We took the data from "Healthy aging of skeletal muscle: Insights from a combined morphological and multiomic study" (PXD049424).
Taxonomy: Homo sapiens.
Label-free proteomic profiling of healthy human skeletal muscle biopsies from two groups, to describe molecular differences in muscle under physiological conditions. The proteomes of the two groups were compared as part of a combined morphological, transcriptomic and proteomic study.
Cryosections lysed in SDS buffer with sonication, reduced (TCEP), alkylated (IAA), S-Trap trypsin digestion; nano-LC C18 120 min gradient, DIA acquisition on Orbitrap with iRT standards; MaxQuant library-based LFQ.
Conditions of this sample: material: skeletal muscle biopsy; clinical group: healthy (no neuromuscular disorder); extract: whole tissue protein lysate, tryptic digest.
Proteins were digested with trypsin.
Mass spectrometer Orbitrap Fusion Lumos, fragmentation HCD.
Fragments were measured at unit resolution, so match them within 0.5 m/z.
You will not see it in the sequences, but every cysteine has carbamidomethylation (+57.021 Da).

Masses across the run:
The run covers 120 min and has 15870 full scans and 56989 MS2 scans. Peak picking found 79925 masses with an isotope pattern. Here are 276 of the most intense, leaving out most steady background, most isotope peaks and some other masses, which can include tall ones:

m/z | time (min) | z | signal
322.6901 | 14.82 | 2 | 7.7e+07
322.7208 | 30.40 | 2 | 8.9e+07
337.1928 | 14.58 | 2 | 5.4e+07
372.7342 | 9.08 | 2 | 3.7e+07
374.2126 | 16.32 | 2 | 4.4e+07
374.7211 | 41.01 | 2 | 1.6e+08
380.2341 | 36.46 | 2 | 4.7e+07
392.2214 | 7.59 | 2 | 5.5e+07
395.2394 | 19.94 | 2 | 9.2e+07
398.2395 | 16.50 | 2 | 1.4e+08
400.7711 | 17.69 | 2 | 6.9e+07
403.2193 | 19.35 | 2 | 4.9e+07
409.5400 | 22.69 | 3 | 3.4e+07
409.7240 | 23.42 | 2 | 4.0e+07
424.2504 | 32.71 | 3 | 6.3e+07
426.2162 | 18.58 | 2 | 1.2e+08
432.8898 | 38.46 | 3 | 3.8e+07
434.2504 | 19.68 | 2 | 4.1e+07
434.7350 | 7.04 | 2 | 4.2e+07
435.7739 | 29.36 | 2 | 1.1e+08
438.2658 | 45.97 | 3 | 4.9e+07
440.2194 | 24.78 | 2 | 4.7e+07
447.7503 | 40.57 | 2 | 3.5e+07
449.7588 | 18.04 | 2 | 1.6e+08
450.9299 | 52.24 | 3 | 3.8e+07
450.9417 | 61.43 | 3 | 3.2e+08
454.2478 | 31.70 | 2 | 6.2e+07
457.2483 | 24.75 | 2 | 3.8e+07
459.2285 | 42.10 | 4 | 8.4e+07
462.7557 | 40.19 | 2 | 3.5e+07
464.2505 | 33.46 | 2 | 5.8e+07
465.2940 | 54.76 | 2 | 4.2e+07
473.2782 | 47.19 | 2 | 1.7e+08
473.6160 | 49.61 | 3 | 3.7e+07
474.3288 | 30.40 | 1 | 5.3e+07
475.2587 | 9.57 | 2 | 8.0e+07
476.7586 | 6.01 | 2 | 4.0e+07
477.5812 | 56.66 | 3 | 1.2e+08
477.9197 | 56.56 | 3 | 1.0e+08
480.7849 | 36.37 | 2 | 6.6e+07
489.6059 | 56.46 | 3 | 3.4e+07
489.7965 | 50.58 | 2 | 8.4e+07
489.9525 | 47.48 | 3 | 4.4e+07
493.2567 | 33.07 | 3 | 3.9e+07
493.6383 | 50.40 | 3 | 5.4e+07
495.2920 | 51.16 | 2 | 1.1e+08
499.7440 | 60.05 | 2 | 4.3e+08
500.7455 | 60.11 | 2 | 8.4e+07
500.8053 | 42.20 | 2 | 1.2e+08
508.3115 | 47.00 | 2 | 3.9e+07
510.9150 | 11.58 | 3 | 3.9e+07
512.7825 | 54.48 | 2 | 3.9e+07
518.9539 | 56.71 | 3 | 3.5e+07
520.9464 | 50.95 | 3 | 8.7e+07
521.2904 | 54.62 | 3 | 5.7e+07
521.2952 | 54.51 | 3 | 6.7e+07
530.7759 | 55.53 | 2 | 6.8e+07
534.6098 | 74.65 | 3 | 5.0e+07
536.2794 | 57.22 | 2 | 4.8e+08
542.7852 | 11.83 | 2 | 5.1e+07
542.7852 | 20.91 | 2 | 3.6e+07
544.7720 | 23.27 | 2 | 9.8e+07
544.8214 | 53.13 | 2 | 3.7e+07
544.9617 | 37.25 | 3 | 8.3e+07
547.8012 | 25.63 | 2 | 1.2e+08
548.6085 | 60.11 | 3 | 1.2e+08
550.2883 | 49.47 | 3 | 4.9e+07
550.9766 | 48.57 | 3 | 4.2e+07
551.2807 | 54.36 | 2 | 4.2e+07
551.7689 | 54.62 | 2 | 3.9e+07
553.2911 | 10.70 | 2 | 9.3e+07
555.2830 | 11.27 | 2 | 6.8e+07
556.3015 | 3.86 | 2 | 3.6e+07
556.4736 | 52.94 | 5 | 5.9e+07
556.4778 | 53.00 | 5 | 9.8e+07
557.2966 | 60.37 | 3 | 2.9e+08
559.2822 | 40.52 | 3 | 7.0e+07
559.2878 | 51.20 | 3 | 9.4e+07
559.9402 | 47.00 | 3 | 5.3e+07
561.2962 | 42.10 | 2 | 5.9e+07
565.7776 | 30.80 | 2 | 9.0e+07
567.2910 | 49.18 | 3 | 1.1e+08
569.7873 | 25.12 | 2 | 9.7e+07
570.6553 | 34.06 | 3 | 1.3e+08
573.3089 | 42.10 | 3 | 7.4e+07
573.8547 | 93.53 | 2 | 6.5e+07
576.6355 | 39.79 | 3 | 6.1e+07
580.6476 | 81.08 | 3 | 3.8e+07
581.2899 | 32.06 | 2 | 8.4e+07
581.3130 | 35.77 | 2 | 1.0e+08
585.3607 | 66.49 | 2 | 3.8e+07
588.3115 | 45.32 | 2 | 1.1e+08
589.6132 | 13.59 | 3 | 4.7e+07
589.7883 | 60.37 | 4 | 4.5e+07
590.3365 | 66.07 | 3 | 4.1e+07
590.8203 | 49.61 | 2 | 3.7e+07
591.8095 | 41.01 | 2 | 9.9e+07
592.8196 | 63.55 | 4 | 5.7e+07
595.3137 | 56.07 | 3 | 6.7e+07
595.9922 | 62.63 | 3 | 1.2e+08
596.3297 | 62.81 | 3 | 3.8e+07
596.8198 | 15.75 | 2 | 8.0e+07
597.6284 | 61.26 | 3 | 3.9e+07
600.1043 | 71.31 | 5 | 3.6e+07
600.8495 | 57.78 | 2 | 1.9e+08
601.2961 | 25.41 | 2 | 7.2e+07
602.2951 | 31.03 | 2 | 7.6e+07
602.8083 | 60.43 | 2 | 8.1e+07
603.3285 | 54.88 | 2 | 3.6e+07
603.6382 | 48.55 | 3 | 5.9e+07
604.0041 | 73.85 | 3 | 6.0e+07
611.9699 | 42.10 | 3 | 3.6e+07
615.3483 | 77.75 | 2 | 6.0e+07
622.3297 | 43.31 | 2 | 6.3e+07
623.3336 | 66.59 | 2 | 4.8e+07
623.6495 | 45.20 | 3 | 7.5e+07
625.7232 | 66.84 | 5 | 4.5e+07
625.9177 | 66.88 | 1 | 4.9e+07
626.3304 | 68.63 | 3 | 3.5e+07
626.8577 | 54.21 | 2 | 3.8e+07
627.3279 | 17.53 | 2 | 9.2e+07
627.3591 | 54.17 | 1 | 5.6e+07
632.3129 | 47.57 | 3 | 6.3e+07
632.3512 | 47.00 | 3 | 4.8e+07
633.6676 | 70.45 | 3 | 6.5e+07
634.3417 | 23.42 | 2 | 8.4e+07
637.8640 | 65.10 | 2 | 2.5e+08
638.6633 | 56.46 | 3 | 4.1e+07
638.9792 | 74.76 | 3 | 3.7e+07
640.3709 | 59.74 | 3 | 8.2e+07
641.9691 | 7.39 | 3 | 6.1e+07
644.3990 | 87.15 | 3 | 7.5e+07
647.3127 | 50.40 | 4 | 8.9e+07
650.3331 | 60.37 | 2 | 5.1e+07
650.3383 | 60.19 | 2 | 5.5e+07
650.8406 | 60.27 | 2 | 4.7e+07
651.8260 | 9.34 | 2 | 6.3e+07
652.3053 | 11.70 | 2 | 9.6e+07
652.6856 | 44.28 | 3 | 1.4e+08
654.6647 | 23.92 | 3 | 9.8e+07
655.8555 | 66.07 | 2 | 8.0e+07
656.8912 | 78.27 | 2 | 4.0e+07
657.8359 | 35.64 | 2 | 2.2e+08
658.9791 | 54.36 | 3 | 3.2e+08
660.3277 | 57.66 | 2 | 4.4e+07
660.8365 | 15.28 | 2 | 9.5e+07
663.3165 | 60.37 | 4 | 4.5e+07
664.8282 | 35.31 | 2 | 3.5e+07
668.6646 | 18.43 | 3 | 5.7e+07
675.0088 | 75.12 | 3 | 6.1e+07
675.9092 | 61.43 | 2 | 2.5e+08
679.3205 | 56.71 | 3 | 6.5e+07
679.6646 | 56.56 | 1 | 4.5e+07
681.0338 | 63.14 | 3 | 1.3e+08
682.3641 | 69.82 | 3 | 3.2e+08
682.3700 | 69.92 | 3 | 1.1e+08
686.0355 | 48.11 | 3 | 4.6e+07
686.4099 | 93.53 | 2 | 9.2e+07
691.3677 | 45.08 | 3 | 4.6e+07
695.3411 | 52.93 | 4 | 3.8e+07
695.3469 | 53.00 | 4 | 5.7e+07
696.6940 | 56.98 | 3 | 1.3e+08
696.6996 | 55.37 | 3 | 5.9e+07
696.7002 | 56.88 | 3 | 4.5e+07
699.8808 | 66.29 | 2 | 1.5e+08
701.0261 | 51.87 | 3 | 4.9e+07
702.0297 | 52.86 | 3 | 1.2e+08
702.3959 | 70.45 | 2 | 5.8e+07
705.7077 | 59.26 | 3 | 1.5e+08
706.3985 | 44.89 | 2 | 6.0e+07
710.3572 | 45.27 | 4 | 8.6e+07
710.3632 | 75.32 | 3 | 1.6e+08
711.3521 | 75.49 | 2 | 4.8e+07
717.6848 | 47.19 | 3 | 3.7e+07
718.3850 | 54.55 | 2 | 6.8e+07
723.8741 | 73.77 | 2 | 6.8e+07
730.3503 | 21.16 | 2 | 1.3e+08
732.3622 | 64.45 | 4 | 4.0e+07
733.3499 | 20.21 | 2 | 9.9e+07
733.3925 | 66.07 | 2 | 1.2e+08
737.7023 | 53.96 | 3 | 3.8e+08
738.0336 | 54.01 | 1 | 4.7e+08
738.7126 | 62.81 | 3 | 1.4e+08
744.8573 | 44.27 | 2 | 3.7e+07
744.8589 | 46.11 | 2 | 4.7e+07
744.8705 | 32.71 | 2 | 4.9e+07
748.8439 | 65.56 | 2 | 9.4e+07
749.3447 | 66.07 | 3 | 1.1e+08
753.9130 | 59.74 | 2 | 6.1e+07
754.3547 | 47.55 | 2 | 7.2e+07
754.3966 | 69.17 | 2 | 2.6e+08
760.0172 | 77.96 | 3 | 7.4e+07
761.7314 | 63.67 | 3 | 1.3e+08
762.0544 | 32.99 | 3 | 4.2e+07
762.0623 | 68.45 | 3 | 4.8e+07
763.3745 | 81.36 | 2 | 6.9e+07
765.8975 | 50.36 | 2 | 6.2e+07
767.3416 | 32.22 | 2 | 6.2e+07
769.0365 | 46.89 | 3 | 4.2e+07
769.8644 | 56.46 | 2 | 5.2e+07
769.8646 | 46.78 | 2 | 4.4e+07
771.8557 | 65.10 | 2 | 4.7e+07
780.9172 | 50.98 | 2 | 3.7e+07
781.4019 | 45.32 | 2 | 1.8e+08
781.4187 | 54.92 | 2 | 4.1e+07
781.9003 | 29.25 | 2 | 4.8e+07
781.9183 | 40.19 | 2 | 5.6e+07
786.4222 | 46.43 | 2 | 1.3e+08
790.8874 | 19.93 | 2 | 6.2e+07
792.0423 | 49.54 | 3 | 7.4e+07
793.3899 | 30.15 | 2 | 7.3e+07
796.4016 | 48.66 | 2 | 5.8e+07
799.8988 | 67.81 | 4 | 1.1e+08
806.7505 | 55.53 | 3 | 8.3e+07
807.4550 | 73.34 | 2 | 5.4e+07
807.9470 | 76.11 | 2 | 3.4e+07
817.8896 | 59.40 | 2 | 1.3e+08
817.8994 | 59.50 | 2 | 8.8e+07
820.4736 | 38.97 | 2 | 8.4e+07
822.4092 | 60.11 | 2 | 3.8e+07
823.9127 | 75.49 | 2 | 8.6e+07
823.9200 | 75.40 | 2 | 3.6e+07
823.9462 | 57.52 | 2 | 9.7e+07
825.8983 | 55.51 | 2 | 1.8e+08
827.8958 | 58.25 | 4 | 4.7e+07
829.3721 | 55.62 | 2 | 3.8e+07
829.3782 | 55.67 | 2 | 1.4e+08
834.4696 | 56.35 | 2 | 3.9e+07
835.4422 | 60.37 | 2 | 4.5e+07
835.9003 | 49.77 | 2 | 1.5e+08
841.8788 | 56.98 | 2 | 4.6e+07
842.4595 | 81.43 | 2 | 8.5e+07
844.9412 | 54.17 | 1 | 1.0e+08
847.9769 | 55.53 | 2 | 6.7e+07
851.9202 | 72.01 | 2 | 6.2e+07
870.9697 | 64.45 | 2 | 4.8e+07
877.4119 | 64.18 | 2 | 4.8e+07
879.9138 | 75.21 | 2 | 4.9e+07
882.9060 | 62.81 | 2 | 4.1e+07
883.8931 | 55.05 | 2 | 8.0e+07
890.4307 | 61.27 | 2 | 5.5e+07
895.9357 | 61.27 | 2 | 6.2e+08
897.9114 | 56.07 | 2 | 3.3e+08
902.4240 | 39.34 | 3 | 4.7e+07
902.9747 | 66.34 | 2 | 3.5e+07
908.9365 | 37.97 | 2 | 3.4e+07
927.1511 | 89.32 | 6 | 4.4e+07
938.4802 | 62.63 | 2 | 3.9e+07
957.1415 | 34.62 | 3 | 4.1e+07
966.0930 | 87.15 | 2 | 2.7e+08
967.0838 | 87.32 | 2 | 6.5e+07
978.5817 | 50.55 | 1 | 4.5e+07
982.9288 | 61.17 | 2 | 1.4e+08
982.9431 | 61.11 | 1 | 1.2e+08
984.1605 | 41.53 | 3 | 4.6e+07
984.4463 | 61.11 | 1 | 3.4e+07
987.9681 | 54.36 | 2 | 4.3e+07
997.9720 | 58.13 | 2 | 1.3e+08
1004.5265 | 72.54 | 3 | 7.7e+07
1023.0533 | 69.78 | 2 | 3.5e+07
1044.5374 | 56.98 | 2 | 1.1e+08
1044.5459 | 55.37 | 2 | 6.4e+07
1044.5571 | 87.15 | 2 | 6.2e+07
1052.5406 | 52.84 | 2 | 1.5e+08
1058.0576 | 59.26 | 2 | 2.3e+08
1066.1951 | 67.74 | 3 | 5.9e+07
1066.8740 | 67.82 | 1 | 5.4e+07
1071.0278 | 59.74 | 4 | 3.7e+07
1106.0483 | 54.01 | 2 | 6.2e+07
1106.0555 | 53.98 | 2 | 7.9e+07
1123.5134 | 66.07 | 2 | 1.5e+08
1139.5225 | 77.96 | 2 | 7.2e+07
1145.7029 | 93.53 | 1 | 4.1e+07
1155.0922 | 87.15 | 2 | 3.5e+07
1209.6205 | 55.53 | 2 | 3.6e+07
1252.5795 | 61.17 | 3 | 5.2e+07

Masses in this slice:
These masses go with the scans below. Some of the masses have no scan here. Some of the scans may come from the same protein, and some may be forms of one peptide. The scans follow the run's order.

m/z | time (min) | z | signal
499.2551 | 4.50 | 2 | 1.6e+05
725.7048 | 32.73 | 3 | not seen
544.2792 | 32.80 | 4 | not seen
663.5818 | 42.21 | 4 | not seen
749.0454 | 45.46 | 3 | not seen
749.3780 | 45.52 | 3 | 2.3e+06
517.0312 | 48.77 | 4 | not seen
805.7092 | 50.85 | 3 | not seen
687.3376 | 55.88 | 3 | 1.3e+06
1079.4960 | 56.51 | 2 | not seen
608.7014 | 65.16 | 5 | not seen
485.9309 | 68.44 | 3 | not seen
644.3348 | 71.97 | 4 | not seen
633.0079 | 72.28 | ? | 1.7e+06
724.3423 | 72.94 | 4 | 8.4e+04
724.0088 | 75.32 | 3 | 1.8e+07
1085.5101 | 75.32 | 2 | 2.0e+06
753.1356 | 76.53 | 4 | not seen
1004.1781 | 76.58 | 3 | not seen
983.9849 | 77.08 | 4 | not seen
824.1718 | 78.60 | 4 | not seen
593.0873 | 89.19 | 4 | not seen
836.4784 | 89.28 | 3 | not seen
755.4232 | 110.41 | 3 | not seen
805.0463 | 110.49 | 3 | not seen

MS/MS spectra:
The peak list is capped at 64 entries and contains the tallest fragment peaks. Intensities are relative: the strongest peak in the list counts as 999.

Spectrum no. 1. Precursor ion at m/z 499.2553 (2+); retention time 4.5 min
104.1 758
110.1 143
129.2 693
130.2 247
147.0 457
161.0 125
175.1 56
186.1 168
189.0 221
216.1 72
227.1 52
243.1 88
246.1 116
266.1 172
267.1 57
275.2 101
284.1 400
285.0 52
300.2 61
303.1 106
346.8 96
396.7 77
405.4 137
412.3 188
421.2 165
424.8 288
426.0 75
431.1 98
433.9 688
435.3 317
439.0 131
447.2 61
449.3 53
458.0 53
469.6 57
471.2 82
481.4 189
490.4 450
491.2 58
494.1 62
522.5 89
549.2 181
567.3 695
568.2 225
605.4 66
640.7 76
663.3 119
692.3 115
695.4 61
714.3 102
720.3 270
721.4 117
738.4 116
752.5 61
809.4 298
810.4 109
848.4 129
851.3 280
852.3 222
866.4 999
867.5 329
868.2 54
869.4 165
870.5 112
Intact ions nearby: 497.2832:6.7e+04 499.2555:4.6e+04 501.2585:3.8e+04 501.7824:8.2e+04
Putative peptide: MGGGKPWHK (confidence 99%)
Assigned peaks: 147.0: y1 +K, 284.1: y2 +H, 567.3: y4 +PW, 695.4: y5 +K, 809.4: y7 +GG, 405.4: y7++, 866.4: y8 +G, 433.9: y8++, 189.0: b2 +MG, 246.1: b3 +G, 303.1: b4 +G, 431.1: b5 +K, 216.1: b5++, 714.3: b7 +PW, 851.3: b8 +H, 266.1: y2-H2O, 848.4: y8-H2O, 161.0: a2, 490.4: p-H2O++, 110.1: imm. H, 568.2: y4 13C, 810.4: y7 13C, 867.5: y8 13C

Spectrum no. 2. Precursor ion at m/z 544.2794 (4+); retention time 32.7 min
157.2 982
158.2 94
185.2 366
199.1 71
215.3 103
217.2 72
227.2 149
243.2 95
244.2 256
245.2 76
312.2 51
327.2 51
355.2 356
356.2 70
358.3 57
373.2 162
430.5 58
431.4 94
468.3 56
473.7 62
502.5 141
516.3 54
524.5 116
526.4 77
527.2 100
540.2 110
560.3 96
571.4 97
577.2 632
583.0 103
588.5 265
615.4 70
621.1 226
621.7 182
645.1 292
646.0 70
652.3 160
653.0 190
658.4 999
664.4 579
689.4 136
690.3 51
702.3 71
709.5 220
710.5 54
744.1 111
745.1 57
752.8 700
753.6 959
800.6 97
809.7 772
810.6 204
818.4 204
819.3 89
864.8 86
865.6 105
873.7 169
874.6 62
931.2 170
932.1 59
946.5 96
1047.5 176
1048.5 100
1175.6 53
Putative peptide: ALEDQLSEIKTKEEEQQR (confidence 99%)
Assigned peaks: 431.4: y3 +QQR, 560.3: y4 +E, 689.4: y5 +E, 818.4: y6 +E, 946.5: y7 +K, 1047.5: y8 +T, 524.5: y8++, 1175.6: y9 +K, 588.5: y9++, 645.1: y10++ +I, 430.5: y10+++, 709.5: y11++ +E, 752.8: y12++ +S, 502.5: y12+++, 809.7: y13++ +L, 873.7: y14++ +Q, 583.0: y14+++, 931.2: y15++ +D, 621.1: y15+++, 664.4: y16+++ +E, 185.2: b2 +AL, 215.3: b4++ +ED, 652.3: b6-H2O, 157.2: a2 or y1-H2O, 690.3: y5 13C, 819.3: y6 13C, 1048.5: y8 13C

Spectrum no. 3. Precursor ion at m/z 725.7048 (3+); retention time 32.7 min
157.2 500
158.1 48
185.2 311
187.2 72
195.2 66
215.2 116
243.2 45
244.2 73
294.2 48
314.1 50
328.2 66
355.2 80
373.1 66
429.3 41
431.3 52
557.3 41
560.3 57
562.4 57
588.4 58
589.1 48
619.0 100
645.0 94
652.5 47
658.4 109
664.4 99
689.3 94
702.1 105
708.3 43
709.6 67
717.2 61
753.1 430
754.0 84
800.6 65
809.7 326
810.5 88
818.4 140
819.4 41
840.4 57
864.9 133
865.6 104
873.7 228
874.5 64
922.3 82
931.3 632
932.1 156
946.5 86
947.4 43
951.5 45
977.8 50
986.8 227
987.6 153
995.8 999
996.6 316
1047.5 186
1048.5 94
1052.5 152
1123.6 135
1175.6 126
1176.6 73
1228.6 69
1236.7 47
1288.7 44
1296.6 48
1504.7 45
Putative peptide: ALEDQLSEIKTKEEEQQR isolated at M+1 (confidence 99%)
Assigned peaks: 431.3: y3 +QQR, 560.3: y4 +E, 689.3: y5 +E, 818.4: y6 +E, 946.5: y7 +K, 1047.5: y8 +T, 1175.6: y9 +K, 588.4: y9++, 1288.7: y10 +I, 645.0: y10++, 709.6: y11++ +E, 1504.7: y12 +S, 753.1: y12++, 809.7: y13++ +L, 873.7: y14++ +Q, 931.3: y15++ +D, 995.8: y16++ +E, 664.4: y16+++, 1052.5: y17++ +L, 702.1: y17+++, 185.2: b2 +AL, 314.1: b3 +E, 429.3: b4 +D, 215.2: b4++, 557.3: b5 +Q, 1228.6: b11, 986.8: y16-H2O++, 652.5: b6-H2O, 157.2: a2 or y1-H2O, 864.9: y14-H2O++ or y14-NH3++, 922.3: y15-H2O++ or y15-NH3++, 819.4: y6 13C, 947.4: y7 13C, 1048.5: y8 13C, 1176.6: y9 13C

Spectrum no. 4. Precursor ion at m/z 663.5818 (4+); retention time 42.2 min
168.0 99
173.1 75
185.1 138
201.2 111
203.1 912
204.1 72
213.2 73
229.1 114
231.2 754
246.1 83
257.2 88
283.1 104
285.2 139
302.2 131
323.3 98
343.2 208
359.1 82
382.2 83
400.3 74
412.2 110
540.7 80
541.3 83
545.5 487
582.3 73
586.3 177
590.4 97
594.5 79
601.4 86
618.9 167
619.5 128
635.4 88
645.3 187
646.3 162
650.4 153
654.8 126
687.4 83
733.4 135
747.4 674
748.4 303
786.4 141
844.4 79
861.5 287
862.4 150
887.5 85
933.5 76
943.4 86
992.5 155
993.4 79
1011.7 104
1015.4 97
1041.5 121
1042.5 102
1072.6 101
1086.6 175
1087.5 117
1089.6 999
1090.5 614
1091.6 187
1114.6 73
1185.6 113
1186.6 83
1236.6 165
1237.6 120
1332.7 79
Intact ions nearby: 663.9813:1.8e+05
Putative peptide: TEAGATVTVKDDQVFPMNPPKYDK (confidence 98%)
Assigned peaks: 650.4: y5, 747.4: y6 +P, 861.5: y7 +N, 992.5: y8 +M, 1089.6: y9 +P, 545.5: y9++, 1236.6: y10 +F, 618.9: y10++, 1011.7: y17++, 231.2: b2 +TE, 302.2: b3 +A, 359.1: b4 +G, 844.4: y7-NH3, 1072.6: y9-NH3, 412.2: b5-H2O, 203.1: a2, 586.3: b12-NH3++ or b12-H2O++, 1041.5: b20-NH3++ or b20-H2O++, 748.4: y6 13C, 862.4: y7 13C, 993.4: y8 13C, 1090.5: y9 13C, 1237.6: y10 13C

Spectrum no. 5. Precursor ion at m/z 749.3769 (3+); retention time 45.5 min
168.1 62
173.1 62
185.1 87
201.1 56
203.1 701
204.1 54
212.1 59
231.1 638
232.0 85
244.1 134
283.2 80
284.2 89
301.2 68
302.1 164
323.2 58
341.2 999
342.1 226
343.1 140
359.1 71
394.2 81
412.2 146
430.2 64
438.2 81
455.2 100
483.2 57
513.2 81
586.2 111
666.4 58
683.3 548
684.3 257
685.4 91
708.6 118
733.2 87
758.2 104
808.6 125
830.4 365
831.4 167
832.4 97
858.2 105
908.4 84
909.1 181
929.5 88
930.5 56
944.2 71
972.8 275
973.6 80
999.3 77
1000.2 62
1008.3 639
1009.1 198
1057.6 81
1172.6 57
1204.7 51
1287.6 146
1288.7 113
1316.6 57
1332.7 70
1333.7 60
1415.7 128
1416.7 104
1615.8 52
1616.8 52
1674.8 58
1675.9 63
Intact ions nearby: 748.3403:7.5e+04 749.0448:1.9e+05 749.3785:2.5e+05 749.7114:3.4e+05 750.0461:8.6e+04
Putative peptide: TEAGATVTVKDDQVFPMNPPK isolated at M+1 (confidence 90%)
Assigned peaks: 244.1: y2 +PK, 341.2: y3 +P, 455.2: y4 +N, 586.2: y5 +M, 683.3: y6 +P, 929.5: y8 +VF, 1057.6: y9 +Q, 1172.6: y10 +D, 1287.6: y11 +D, 758.2: y13++ +VK, 1615.8: y14 +T, 808.6: y14++, 858.2: y15++ +V, 908.4: y16++ +T, 972.8: y18++ +GA, 1008.3: y19++ +A, 231.1: b2 +TE, 302.1: b3 +A, 359.1: b4 +G, 430.2: b5 +A, 1316.6: b13, 323.2: y3-H2O, 438.2: y4-NH3, 284.2: b3-H2O, 412.2: b5-H2O, 513.2: b6-H2O, 203.1: a2, 708.6: y12++ or b14++, 830.4: y7 or b9, 1415.7: y12 or b14, 684.3: y6 13C, 930.5: y8 13C, 1288.7: y11 13C, 1616.8: y14 13C

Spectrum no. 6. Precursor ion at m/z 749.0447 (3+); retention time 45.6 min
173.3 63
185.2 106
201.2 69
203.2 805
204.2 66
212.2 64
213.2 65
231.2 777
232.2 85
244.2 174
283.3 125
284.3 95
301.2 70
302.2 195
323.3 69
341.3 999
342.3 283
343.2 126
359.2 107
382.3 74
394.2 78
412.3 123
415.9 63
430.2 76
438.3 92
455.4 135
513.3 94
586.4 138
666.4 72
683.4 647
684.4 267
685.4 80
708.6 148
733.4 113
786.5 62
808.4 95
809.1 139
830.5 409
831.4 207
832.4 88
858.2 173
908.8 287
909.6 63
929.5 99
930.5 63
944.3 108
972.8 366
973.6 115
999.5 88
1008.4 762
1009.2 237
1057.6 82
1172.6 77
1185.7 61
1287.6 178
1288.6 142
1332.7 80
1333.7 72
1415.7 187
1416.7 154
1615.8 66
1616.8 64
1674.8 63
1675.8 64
Against scan 4, this peptide measures about 406.19 Da lighter. The peaks in common include that scan's b2, b3 and b4. Moved by the same mass: scan 4's y5 to 244.2 (y2 here), y6 to 341.3 (y3 here), y7 to 455.4 (y4 here), y8 to 586.4 (y5 here), y9 to 683.4 (y6 here).
Putative peptide: TEAGATVTVKDDQVFPMNPPK (confidence 99%)
Assigned peaks: 244.2: y2 +PK, 341.3: y3 +P, 455.4: y4 +N, 586.4: y5 +M, 683.4: y6 +P, 929.5: y8 +VF, 1057.6: y9 +Q, 1172.6: y10 +D, 1287.6: y11 +D, 1615.8: y14 +TVK, 808.4: y14++, 858.2: y15++ +V, 908.8: y16++ +T, 972.8: y18++ +GA, 1008.4: y19++ +A, 231.2: b2 +TE, 302.2: b3 +A, 359.2: b4 +G, 430.2: b5 +A, 323.3: y3-H2O, 438.3: y4-NH3, 666.4: y6-NH3, 213.2: b2-H2O, 412.3: b5-H2O, 513.3: b6-H2O, 203.2: a2, 708.6: y12++ or b14++, 830.5: y7 or b9, 944.3: y17++ or b18-H2O++, 1415.7: y12 or b14, 684.4: y6 13C, 930.5: y8 13C, 1288.6: y11 13C, 1616.8: y14 13C

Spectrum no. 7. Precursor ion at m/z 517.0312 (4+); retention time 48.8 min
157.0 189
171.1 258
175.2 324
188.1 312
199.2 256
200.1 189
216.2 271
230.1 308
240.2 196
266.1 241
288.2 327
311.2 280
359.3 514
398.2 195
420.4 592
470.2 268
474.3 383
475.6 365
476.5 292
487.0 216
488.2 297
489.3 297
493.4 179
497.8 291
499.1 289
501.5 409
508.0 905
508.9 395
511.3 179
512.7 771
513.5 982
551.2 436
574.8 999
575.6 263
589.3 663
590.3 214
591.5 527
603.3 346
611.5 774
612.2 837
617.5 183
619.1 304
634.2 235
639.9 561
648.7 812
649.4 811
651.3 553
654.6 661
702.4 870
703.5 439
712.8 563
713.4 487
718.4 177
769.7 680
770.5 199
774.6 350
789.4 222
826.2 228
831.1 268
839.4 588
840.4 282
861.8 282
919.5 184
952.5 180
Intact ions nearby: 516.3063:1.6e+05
Putative peptide: NTQAILKDTQLHLDDALR (confidence 99%)
Assigned peaks: 175.2: y1 +R, 288.2: y2 +L, 359.3: y3 +A, 474.3: y4 +D, 589.3: y5 +D, 702.4: y6 +L, 839.4: y7 +H, 420.4: y7++, 952.5: y8 +L, 591.5: y10++ +TQ, 648.7: y11++ +D, 712.8: y12++ +K, 769.7: y13++ +L, 826.2: y14++ +I, 551.2: y14+++, 861.8: y15++ +A, 574.8: y15+++, 617.5: y16+++ +Q, 651.3: y17+++ +T, 216.2: b2 +NT, 493.4: b9++, 398.2: b4-NH3, 511.3: b5-NH3, 188.1: a2, 512.7: p-H2O++++, 590.3: y5 13C, 703.5: y6 13C, 840.4: y7 13C

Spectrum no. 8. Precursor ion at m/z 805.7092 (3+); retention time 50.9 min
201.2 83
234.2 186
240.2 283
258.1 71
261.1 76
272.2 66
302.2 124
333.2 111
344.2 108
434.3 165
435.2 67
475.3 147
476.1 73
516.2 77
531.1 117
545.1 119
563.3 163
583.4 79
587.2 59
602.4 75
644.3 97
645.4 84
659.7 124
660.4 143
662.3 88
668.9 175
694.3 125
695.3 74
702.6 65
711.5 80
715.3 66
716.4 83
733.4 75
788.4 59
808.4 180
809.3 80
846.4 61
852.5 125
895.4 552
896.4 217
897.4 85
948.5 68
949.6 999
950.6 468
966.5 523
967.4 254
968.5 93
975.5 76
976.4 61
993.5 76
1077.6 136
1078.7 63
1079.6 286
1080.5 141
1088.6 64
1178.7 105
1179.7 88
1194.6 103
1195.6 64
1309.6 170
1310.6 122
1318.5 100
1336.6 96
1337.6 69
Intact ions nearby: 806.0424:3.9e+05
Putative peptide: EKSEMKMEIDDLASNMETVSK (confidence 99%)
Assigned peaks: 234.2: y2 +SK, 333.2: y3 +V, 434.3: y4 +T, 563.3: y5 +E, 694.3: y6 +M, 808.4: y7 +N, 895.4: y8 +S, 966.5: y9 +A, 1194.6: y11 +DL, 1309.6: y12 +D, 258.1: b2 +EK, 733.4: b6, 993.5: b8 +ME, 1336.6: b11 +IDD, 668.9: b11++, 948.5: y9-H2O, 240.2: b2-H2O, 587.2: b5-H2O, 715.3: b6-H2O, 846.4: b7-H2O, 975.5: b8-H2O, 1088.6: b9-H2O, 602.4: b10-H2O++, 852.5: b15-H2O++, 1079.6: y10 or y19++, 435.2: y4 13C, 695.3: y6 13C, 809.3: y7 13C, 896.4: y8 13C, 967.4: y9 13C, 1195.6: y11 13C, 1310.6: y12 13C, 1337.6: b11 13C

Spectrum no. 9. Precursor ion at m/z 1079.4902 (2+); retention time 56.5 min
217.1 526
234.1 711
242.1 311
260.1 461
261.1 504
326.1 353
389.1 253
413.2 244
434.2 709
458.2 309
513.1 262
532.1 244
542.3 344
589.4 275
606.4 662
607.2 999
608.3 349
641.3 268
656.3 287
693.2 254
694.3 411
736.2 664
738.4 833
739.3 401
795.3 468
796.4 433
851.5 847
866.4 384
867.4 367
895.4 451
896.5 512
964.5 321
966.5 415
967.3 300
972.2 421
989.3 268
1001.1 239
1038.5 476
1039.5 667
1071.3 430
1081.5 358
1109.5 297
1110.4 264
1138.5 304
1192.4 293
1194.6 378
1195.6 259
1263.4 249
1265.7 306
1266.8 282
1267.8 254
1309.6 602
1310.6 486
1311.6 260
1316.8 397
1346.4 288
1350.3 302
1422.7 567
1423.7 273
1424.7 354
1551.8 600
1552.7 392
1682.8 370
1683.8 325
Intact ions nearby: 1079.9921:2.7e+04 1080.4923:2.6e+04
Compared with scan 8, this peptide measures about 257.14 Da lighter. The peaks in common include that scan's y2, y4, y6, y8, y9, y11 and y12. Shifted by that mass: scan 8's b8 to 736.2 (b6 here).
Putative peptide: SEMKMEIDDLASNMETVSK (confidence 99%)
Assigned peaks: 234.1: y2 +SK, 434.2: y4 +TV, 694.3: y6 +ME, 895.4: y8 +SN, 966.5: y9 +A, 1194.6: y11 +DL, 1309.6: y12 +D, 1422.7: y13 +I, 1551.8: y14 +E, 1682.8: y15 +M, 217.1: b2 +SE, 607.2: b5 +MKM, 736.2: b6 +E, 964.5: b8 +ID, 1192.4: b10 +DL, 1263.4: b11 +A, 458.2: b4-H2O, 608.3: b5 13C, 967.3: y9 13C, 1195.6: y11 13C, 1310.6: y12 13C, 1423.7: y13 13C, 1552.7: y14 13C, 1683.8: y15 13C

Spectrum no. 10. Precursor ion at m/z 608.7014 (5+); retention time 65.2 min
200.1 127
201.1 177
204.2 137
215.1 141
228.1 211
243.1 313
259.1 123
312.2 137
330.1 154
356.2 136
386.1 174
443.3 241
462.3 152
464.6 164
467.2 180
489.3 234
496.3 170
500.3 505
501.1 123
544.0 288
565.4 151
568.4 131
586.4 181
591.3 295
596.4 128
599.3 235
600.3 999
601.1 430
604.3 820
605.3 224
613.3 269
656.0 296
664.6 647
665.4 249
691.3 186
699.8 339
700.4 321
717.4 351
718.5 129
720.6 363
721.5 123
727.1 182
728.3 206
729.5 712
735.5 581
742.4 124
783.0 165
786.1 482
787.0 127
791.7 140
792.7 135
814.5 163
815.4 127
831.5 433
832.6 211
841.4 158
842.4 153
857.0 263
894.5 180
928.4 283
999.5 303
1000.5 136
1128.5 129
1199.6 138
Putative peptide: KQVEQEKSELQAALEEAEASLEHEEGK (confidence 99%)
Assigned peaks: 204.2: y2 +GK, 462.3: y4 +EE, 599.3: y5 +H, 728.3: y6 +E, 841.4: y7 +L, 928.4: y8 +S, 999.5: y9 +A, 500.3: y9++, 1128.5: y10 +E, 729.5: y13++ +EEA, 786.1: y14++ +L, 356.2: b3 +KQV, 243.1: b4++ +E, 613.3: b5 +Q, 742.4: b6 +E, 544.0: b9++ +KSE, 664.6: b11++ +LQ, 699.8: b12++ +A, 735.5: b13++ +A, 467.2: b4-H2O, 596.4: b5-NH3, 783.0: b14-H2O++, 600.3: b10++ or y11++, 1199.6: y11 or b10, 1000.5: y9 13C

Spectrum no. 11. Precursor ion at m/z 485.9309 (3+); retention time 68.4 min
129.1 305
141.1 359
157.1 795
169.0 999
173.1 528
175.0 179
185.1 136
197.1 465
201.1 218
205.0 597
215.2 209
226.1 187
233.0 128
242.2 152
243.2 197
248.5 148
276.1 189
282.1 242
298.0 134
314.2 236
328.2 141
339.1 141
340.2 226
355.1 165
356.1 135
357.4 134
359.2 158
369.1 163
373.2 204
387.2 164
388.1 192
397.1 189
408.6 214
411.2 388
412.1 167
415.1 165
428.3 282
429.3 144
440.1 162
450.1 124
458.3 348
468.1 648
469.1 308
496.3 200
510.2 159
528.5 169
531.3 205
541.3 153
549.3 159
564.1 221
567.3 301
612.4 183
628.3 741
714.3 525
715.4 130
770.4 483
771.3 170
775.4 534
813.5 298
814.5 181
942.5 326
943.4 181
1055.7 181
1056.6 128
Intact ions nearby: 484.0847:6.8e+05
Putative peptide: TMPALEVFAHALR (confidence 99%)
Assigned peaks: 175.0: y1 +R, 359.2: y3 +AL, 496.3: y4 +H, 567.3: y5 +A, 714.3: y6 +F, 813.5: y7 +V, 942.5: y8 +E, 1055.7: y9 +L, 528.5: y9++, 564.1: y10++ +A, 612.4: y11++ +P, 233.0: b2 +TM, 157.1: y1-H2O, 215.2: b2-H2O, 205.0: a2, 549.3: b10++ or y5-H2O, 715.4: y6 13C, 814.5: y7 13C, 943.4: y8 13C, 1056.6: y9 13C

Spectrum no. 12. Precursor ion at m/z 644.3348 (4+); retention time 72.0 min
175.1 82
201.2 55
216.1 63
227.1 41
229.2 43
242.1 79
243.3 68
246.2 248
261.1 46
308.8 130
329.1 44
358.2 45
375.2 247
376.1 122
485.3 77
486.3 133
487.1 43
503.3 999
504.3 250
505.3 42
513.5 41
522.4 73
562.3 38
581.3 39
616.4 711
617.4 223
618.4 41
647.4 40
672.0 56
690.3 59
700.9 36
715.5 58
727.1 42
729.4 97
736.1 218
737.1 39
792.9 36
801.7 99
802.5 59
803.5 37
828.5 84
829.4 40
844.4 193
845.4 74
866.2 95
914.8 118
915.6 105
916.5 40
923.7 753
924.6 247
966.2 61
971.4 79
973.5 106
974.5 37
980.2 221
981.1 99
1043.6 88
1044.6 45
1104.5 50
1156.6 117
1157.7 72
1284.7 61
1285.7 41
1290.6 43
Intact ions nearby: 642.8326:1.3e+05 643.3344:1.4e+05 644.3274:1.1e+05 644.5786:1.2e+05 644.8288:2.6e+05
Putative peptide: KKLETDISQIQGEMEDIIQEAR (confidence 99%)
Assigned peaks: 175.1: y1 +R, 246.2: y2 +A, 375.2: y3 +E, 503.3: y4 +Q, 616.4: y5 +I, 308.8: y5++, 729.4: y6 +I, 844.4: y7 +D, 973.5: y8 +E, 1104.5: y9 +M, 1290.6: y11 +GE, 715.5: b6, 828.5: b7 +I, 1043.6: b9 +SQ, 522.4: b9++, 1156.6: b10 +I, 1284.7: b11 +Q, 736.1: b13++ +GE, 801.7: b14++ +M, 866.2: b15++ +E, 923.7: b16++ +D, 980.2: b17++ +I, 485.3: y4-H2O, 486.3: y4-NH3, 700.9: y12-H2O++, 914.8: b16-H2O++ or b16-NH3++, 487.1: y4-NH3 13C, 504.3: y4 13C, 617.4: y5 13C, 829.4: b7 13C, 845.4: y7 13C, 974.5: y8 13C, 1044.6: b9 13C, 1157.7: b10 13C, 1285.7: b11 13C

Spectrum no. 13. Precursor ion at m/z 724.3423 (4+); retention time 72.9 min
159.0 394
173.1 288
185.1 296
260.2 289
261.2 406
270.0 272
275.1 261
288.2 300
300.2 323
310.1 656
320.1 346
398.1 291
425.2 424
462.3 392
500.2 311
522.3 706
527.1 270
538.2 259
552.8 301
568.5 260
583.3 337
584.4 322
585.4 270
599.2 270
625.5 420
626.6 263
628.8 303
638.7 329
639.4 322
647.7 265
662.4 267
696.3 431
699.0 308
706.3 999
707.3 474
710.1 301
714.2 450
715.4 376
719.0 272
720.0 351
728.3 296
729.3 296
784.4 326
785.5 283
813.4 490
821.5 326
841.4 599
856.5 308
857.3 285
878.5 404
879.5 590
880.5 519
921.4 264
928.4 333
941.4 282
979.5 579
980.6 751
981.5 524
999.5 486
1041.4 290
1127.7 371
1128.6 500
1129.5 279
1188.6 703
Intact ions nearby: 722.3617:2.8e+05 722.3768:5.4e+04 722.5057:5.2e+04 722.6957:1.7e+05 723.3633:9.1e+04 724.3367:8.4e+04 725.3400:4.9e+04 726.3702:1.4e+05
Relative to scan 10, this peptide measures about 145.13 Da lighter. The peaks in common include scan 10's y4, y5, y6, y7, y8, y9 and y10.
Putative peptide: [Gln->pyro-Glu]-QVEQEKSELQAALEEAEASLEHEEGK (confidence 99%)
Assigned peaks: 462.3: y4, 599.2: y5 +H, 728.3: y6 +E, 841.4: y7 +L, 928.4: y8 +S, 999.5: y9 +A, 1128.6: y10 +E, 821.5: y15++, 921.4: y17++ +QA, 941.4: b8, 1129.5: y10 13C

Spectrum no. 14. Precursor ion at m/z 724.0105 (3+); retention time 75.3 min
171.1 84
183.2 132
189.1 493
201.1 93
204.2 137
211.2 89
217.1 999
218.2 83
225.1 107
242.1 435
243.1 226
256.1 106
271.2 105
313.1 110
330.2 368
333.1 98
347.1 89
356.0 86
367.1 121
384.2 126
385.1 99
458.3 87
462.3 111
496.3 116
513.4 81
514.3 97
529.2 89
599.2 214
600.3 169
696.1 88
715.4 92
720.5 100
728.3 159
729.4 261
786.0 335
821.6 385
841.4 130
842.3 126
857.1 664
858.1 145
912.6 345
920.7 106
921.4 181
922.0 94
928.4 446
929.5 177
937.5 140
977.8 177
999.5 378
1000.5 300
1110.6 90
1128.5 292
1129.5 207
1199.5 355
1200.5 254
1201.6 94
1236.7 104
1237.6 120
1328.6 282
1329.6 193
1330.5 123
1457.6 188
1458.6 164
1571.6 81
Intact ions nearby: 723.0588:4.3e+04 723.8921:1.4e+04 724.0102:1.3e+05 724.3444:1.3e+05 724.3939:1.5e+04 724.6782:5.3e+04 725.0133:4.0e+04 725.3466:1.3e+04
Relative to scan 10, this peptide measures about 869.46 Da lighter. Recurring here: scan 10's y5, y6, y7, y8, y9, y10, y13++ and y14++.
Putative peptide: SELQAALEEAEASLEHEEGK (confidence 99%)
Assigned peaks: 204.2: y2 +GK, 333.1: y3 +E, 462.3: y4 +E, 599.2: y5 +H, 728.3: y6 +E, 841.4: y7 +L, 928.4: y8 +S, 999.5: y9 +A, 1128.5: y10 +E, 1199.5: y11 +A, 1328.6: y12 +E, 1457.6: y13 +E, 729.4: y13++, 786.0: y14++ +L, 821.6: y15++ +A, 857.1: y16++ +A, 921.4: y17++ +Q, 977.8: y18++ +L, 217.1: b2 +SE, 330.2: b3 +L, 458.3: b4 +Q, 529.2: b5 +A, 1571.6: b15, 720.5: y13-H2O++, 189.1: a2, 929.5: y8 13C, 1000.5: y9 13C, 1129.5: y10 13C, 1200.5: y11 13C, 1458.6: y13 13C

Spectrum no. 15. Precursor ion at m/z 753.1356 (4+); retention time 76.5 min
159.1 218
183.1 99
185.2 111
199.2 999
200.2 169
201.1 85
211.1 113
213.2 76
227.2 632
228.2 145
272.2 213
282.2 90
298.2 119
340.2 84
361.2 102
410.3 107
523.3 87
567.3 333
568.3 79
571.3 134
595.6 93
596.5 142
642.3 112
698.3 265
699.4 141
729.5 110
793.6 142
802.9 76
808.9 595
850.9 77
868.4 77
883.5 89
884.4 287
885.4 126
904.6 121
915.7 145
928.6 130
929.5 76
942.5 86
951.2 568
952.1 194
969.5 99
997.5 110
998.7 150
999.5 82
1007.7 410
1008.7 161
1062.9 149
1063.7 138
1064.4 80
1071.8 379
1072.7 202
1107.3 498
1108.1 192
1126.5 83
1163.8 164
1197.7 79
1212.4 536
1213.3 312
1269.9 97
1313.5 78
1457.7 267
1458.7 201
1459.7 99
Putative peptide: LLASSDPLAQIAEDKPYAELWMGTHPR (confidence 99%)
Assigned peaks: 272.2: y2 +PR, 567.3: y5 +GTH, 698.3: y6 +M, 884.4: y7 +W, 997.5: y8 +L, 1126.5: y9 +E, 1197.7: y10 +A, 1457.7: y12 +PY, 729.5: y12++, 793.6: y13++ +K, 850.9: y14++ +D, 915.7: y15++ +E, 951.2: y16++ +A, 1007.7: y17++ +I, 1071.8: y18++ +Q, 1107.3: y19++ +A, 1163.8: y20++ +L, 1212.4: y21++ +P, 808.9: y21+++, 1269.9: y22++ +D, 1313.5: y23++ +S, 928.6: y25+++ +AS, 227.2: b2 +LL, 298.2: b3 +A, 868.4: b9, 199.2: a2, 159.1: imm. W, 568.3: y5 13C, 699.4: y6 13C, 885.4: y7 13C, 1458.7: y12 13C

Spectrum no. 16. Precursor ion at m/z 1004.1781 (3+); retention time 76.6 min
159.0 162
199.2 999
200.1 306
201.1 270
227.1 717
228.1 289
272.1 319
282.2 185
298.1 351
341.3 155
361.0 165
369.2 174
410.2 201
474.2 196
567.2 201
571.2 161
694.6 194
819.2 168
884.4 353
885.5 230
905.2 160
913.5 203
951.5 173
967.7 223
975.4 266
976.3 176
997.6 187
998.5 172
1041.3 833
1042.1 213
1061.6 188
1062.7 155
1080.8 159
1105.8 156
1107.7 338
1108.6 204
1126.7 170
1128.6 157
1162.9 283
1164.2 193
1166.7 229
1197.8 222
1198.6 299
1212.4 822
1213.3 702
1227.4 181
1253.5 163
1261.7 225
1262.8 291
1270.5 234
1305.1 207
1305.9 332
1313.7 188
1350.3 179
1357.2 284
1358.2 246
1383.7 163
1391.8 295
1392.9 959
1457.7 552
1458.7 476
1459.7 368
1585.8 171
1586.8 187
Putative peptide: LLASSDPLAQIAEDKPYAELWMGTHPR isolated at M+1 (confidence 30%) or LLASSDPLAQ[Deamidated]IAEDKPYAELWMGTHPR (confidence 30%)
Either deamidation, or the instrument picked a heavier isotope.
Assigned peaks for the leading candidate: 272.1: y2 +PR, 567.2: y5 +GTH, 884.4: y7 +WM, 997.6: y8 +L, 1457.7: y12, 1585.8: y13 +K, 951.5: y16++ +AED, 1212.4: y21++, 227.1: b2 +LL, 298.1: b3 +A, 913.5: b25+++, 199.2: a2, 159.0: imm. W, 885.5: y7 13C, 1458.7: y12 13C, 1586.8: y13 13C

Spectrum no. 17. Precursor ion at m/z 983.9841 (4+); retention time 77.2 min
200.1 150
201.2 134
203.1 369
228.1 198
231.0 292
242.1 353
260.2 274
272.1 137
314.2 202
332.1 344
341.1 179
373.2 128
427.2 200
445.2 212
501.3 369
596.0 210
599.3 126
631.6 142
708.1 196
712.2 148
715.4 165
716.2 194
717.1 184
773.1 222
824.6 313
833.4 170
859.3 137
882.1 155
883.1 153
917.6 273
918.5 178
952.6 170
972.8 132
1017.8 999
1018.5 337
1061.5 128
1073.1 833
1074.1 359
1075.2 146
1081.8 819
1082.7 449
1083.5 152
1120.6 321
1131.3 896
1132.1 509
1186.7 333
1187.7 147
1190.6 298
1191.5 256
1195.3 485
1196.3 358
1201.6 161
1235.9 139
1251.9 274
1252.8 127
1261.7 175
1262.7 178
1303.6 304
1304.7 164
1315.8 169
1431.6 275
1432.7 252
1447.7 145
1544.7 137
Putative peptide: MVTLMQEKNDLQLQVQAEADSLADAEERCDQLIK (confidence 99%)
Assigned peaks: 260.2: y2 +IK, 373.2: y3 +L, 501.3: y4 +Q, 1061.5: y8, 1261.7: y10 +AE, 631.6: y10++, 1447.7: y12 +AD, 824.6: y14++ +SL, 882.1: y15++ +D, 917.6: y16++ +A, 1017.8: y18++ +AE, 1081.8: y19++ +Q, 1131.3: y20++ +V, 1195.3: y21++ +Q, 1251.9: y22++ +L, 1315.8: y23++ +Q, 1201.6: y31+++, 231.0: b2 +MV, 332.1: b3 +T, 445.2: b4 +L, 833.4: b7 +MQE, 1303.6: b11, 1431.6: b12 +Q, 716.2: b12++, 1544.7: b13 +L, 773.1: b13++, 242.1: y2-H2O, 599.3: y5-NH3, 314.2: b3-H2O, 427.2: b4-H2O, 203.1: a2, 596.0: b10++ or y9++, 1190.6: y9 or b10, 1304.7: b11 13C, 1432.7: b12 13C

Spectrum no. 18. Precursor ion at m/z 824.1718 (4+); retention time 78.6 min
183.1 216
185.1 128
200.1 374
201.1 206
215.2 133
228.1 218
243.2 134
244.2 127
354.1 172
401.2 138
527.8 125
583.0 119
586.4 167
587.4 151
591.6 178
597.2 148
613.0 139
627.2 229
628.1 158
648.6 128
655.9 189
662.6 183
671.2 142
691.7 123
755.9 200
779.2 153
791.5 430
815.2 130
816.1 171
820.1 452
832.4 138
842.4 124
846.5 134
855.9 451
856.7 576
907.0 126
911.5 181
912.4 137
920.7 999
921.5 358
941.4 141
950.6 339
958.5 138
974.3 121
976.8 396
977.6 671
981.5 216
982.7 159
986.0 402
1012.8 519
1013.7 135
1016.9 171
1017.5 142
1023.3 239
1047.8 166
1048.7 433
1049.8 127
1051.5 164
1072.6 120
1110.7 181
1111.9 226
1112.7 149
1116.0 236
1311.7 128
Putative peptide: QVEQEKSELQAALEEAEASLEHEEGKILR (confidence 99%)
Assigned peaks: 401.2: y3 +ILR, 586.4: y5 +GK, 981.5: y8 +HEE, 1110.7: y9 +E, 655.9: y11++ +SL, 691.7: y12++ +A, 755.9: y13++ +E, 791.5: y14++ +A, 855.9: y15++ +E, 920.7: y16++ +E, 976.8: y17++ +L, 1012.8: y18++ +A, 1111.9: y20++ +QA, 228.1: b2 +QV, 958.5: b8, 671.2: b12++, 597.2: b5-NH3, 941.4: b8-NH3, 200.1: a2

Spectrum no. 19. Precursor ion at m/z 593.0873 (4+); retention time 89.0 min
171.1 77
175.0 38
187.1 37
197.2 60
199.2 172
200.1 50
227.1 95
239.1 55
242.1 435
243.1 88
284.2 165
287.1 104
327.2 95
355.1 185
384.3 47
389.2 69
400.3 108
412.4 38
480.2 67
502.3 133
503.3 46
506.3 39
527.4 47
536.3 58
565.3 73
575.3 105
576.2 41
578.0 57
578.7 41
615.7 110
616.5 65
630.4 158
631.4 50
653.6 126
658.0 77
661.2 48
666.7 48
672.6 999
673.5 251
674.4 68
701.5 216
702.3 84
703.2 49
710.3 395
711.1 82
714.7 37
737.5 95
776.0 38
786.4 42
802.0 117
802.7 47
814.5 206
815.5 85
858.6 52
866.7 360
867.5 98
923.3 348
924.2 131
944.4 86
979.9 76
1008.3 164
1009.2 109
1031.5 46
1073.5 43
Putative peptide: AGLLGLLEEMRDEKLAQLITR (confidence 50%) or AGLLGLLEEMRDEKLAQIITR (confidence 50%)
The sequence fits with Ile and with Leu.
Assigned peaks for the leading candidate: 175.0: y1 +R, 389.2: y3 +IT, 502.3: y4 +L, 630.4: y5 +Q, 701.5: y6 +A, 814.5: y7 +L, 536.3: y9++ +EK, 737.5: y12++ +MRD, 802.0: y13++ +E, 866.7: y14++ +E, 923.3: y15++ +L, 615.7: y15+++, 653.6: y16+++ +L, 1008.3: y17++ +G, 672.6: y17+++, 710.3: y18+++ +L, 242.1: b3 +AGL, 355.1: b4 +L, 412.4: b5 +G, 327.2: a4, 503.3: y4 13C, 631.4: y5 13C, 702.3: y6 13C, 815.5: y7 13C

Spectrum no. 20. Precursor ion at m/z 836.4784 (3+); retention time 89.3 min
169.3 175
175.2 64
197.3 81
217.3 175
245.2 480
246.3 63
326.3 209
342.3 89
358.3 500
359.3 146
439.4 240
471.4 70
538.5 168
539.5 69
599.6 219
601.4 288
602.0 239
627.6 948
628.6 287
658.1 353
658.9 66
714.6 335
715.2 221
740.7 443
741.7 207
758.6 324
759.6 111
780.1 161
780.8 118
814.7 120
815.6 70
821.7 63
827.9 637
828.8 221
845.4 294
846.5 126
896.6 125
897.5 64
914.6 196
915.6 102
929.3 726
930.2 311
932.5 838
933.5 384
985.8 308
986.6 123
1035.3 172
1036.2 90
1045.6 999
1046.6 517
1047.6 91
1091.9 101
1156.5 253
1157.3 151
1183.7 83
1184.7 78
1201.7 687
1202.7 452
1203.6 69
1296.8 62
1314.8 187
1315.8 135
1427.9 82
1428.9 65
Putative peptide: no peptide assigned

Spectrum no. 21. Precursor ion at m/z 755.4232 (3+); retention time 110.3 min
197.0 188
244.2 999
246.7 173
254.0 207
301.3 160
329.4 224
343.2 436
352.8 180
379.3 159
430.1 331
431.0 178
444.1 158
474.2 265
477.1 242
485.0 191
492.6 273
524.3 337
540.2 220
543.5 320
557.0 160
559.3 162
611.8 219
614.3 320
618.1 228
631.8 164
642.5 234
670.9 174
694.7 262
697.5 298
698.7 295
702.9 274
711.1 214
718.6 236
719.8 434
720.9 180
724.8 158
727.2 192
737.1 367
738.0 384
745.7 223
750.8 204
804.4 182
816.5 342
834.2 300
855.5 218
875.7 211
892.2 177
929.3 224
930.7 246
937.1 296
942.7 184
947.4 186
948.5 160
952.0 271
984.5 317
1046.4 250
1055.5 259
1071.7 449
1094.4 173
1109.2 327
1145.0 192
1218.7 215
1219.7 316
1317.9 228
Putative peptide: TQLSYALGIVFSEQIASIVPK (confidence 99%)
Assigned peaks: 244.2: y2 +PK, 543.5: y5 +SIV, 614.3: y6 +A, 855.5: y8 +QI, 984.5: y9 +E, 1071.7: y10 +S, 1218.7: y11 +F, 1317.9: y12 +V, 430.1: b4, 834.2: b8, 947.4: b9 +I, 1046.4: b10 +V, 816.5: b8-H2O, 631.8: b12-H2O++, 343.2: y3 or b3

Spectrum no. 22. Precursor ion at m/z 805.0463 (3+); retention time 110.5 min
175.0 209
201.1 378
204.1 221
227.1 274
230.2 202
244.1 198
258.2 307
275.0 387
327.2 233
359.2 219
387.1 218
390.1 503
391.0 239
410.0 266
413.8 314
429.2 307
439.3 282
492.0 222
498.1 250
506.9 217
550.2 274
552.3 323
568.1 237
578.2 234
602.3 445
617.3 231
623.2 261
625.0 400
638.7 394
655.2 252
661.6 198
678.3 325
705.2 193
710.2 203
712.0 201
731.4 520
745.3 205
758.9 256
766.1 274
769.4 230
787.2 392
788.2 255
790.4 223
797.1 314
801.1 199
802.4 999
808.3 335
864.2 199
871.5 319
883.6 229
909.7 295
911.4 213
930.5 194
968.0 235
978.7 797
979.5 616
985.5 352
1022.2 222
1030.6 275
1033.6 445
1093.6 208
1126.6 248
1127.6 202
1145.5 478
Putative peptide: WAFFMASGPCLDDIAELVDAGK (confidence 99%)
Assigned peaks: 204.1: y2 +GK, 275.0: y3 +A, 390.1: y4 +D, 602.3: y6 +LV, 731.4: y7 +E, 802.4: y8 +A, 1030.6: y10 +DI, 1145.5: y11 +D, 710.2: y13++ +CL, 787.2: y15++ +GP, 552.3: b4, 387.1: b3-H2O

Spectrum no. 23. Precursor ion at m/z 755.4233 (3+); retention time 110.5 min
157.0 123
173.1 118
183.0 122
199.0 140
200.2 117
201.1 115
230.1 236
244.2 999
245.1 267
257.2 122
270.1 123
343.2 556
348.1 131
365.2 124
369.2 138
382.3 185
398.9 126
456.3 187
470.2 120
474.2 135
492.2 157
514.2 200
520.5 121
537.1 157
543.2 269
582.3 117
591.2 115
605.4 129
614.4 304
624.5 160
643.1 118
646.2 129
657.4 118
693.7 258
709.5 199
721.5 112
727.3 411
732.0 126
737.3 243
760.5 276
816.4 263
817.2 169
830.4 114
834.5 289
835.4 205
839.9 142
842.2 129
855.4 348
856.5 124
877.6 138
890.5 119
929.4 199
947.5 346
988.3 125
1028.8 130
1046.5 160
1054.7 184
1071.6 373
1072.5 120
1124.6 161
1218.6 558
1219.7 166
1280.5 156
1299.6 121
The same precursor as scan 21 and at about the same time. Shared peaks include that scan's b9, b10, y2, y5, y6, y8, y10 and y11.
Putative peptide: TQLSYALGIVFSEQIASIVPK (confidence 99%)
Assigned peaks: 244.2: y2 +PK, 456.3: y4 +IV, 543.2: y5 +S, 614.4: y6 +A, 727.3: y7 +I, 855.4: y8 +Q, 1071.6: y10 +SE, 1218.6: y11 +F, 230.1: b2 +TQ, 947.5: b9, 1046.5: b10 +V, 646.2: b6-H2O, 816.4: b8-H2O, 929.4: b9-H2O, 760.5: b14-H2O++, 343.2: y3 or b3, 817.2: b8-H2O 13C, 856.5: y8 13C, 1072.5: y10 13C, 1219.7: y11 13C

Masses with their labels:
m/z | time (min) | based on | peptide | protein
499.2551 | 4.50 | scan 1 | MGGGKPWHK | CSRP3
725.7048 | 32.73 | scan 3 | ALEDQLSEIKTKEEEQQR isolated at M+1 | MYH1
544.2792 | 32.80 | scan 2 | ALEDQLSEIKTKEEEQQR | MYH1
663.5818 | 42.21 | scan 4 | TEAGATVTVKDDQVFPMNPPKYDK | MYH1
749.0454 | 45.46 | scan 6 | TEAGATVTVKDDQVFPMNPPK | MYH1
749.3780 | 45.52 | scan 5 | TEAGATVTVKDDQVFPMNPPK isolated at M+1 | MYH1
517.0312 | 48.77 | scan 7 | NTQAILKDTQLHLDDALR | MYH1
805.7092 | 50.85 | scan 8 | EKSEMKMEIDDLASNMETVSK | MYH1
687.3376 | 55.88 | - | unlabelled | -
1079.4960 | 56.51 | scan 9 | SEMKMEIDDLASNMETVSK | MYH1
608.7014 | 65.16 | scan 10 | KQVEQEKSELQAALEEAEASLEHEEGK | MYH1
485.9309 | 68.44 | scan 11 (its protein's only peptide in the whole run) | TMPALEVFAHALR | HSPA12B (rests on one peptide)
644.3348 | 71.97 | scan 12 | KKLETDISQIQGEMEDIIQEAR | MYH1
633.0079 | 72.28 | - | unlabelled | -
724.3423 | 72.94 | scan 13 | [Gln->pyro-Glu]-QVEQEKSELQAALEEAEASLEHEEGK | MYH1
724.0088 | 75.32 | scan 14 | SELQAALEEAEASLEHEEGK | MYH1
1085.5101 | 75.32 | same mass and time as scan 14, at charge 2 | SELQAALEEAEASLEHEEGK | MYH1
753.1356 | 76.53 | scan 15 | LLASSDPLAQIAEDKPYAELWMGTHPR | MPI
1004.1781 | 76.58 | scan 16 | LLASSDPLAQIAEDKPYAELWMGTHPR isolated at M+1 (only a guess) | MPI, if the peptide is right
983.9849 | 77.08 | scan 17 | MVTLMQEKNDLQLQVQAEADSLADAEERCDQLIK | MYH1
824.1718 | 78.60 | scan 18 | QVEQEKSELQAALEEAEASLEHEEGKILR | MYH1
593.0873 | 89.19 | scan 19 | AGLLGLLEEMRDEKLAQLITR (I or L uncertain) | MYH1 (or a close relative)
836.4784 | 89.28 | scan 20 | unlabelled | -
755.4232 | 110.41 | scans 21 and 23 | TQLSYALGIVFSEQIASIVPK | COQ3
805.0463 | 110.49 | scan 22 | WAFFMASGPCLDDIAELVDAGK | RTN4IP1

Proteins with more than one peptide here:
- Scans 2, 3, 4, 5, 6, 7, 8, 9, 10, 12, 13, 14, 17, 18 and 19: 13 peptides of Myosin-1 (MYH1, P12882). These scans cover residues 64-87, 771-791, 881-914, 1224-1244, 1255-1272, 1535-1564, 1649-1666 and 1732-1753 of its 1939 residues. 1 of the peptides could also come from a close relative.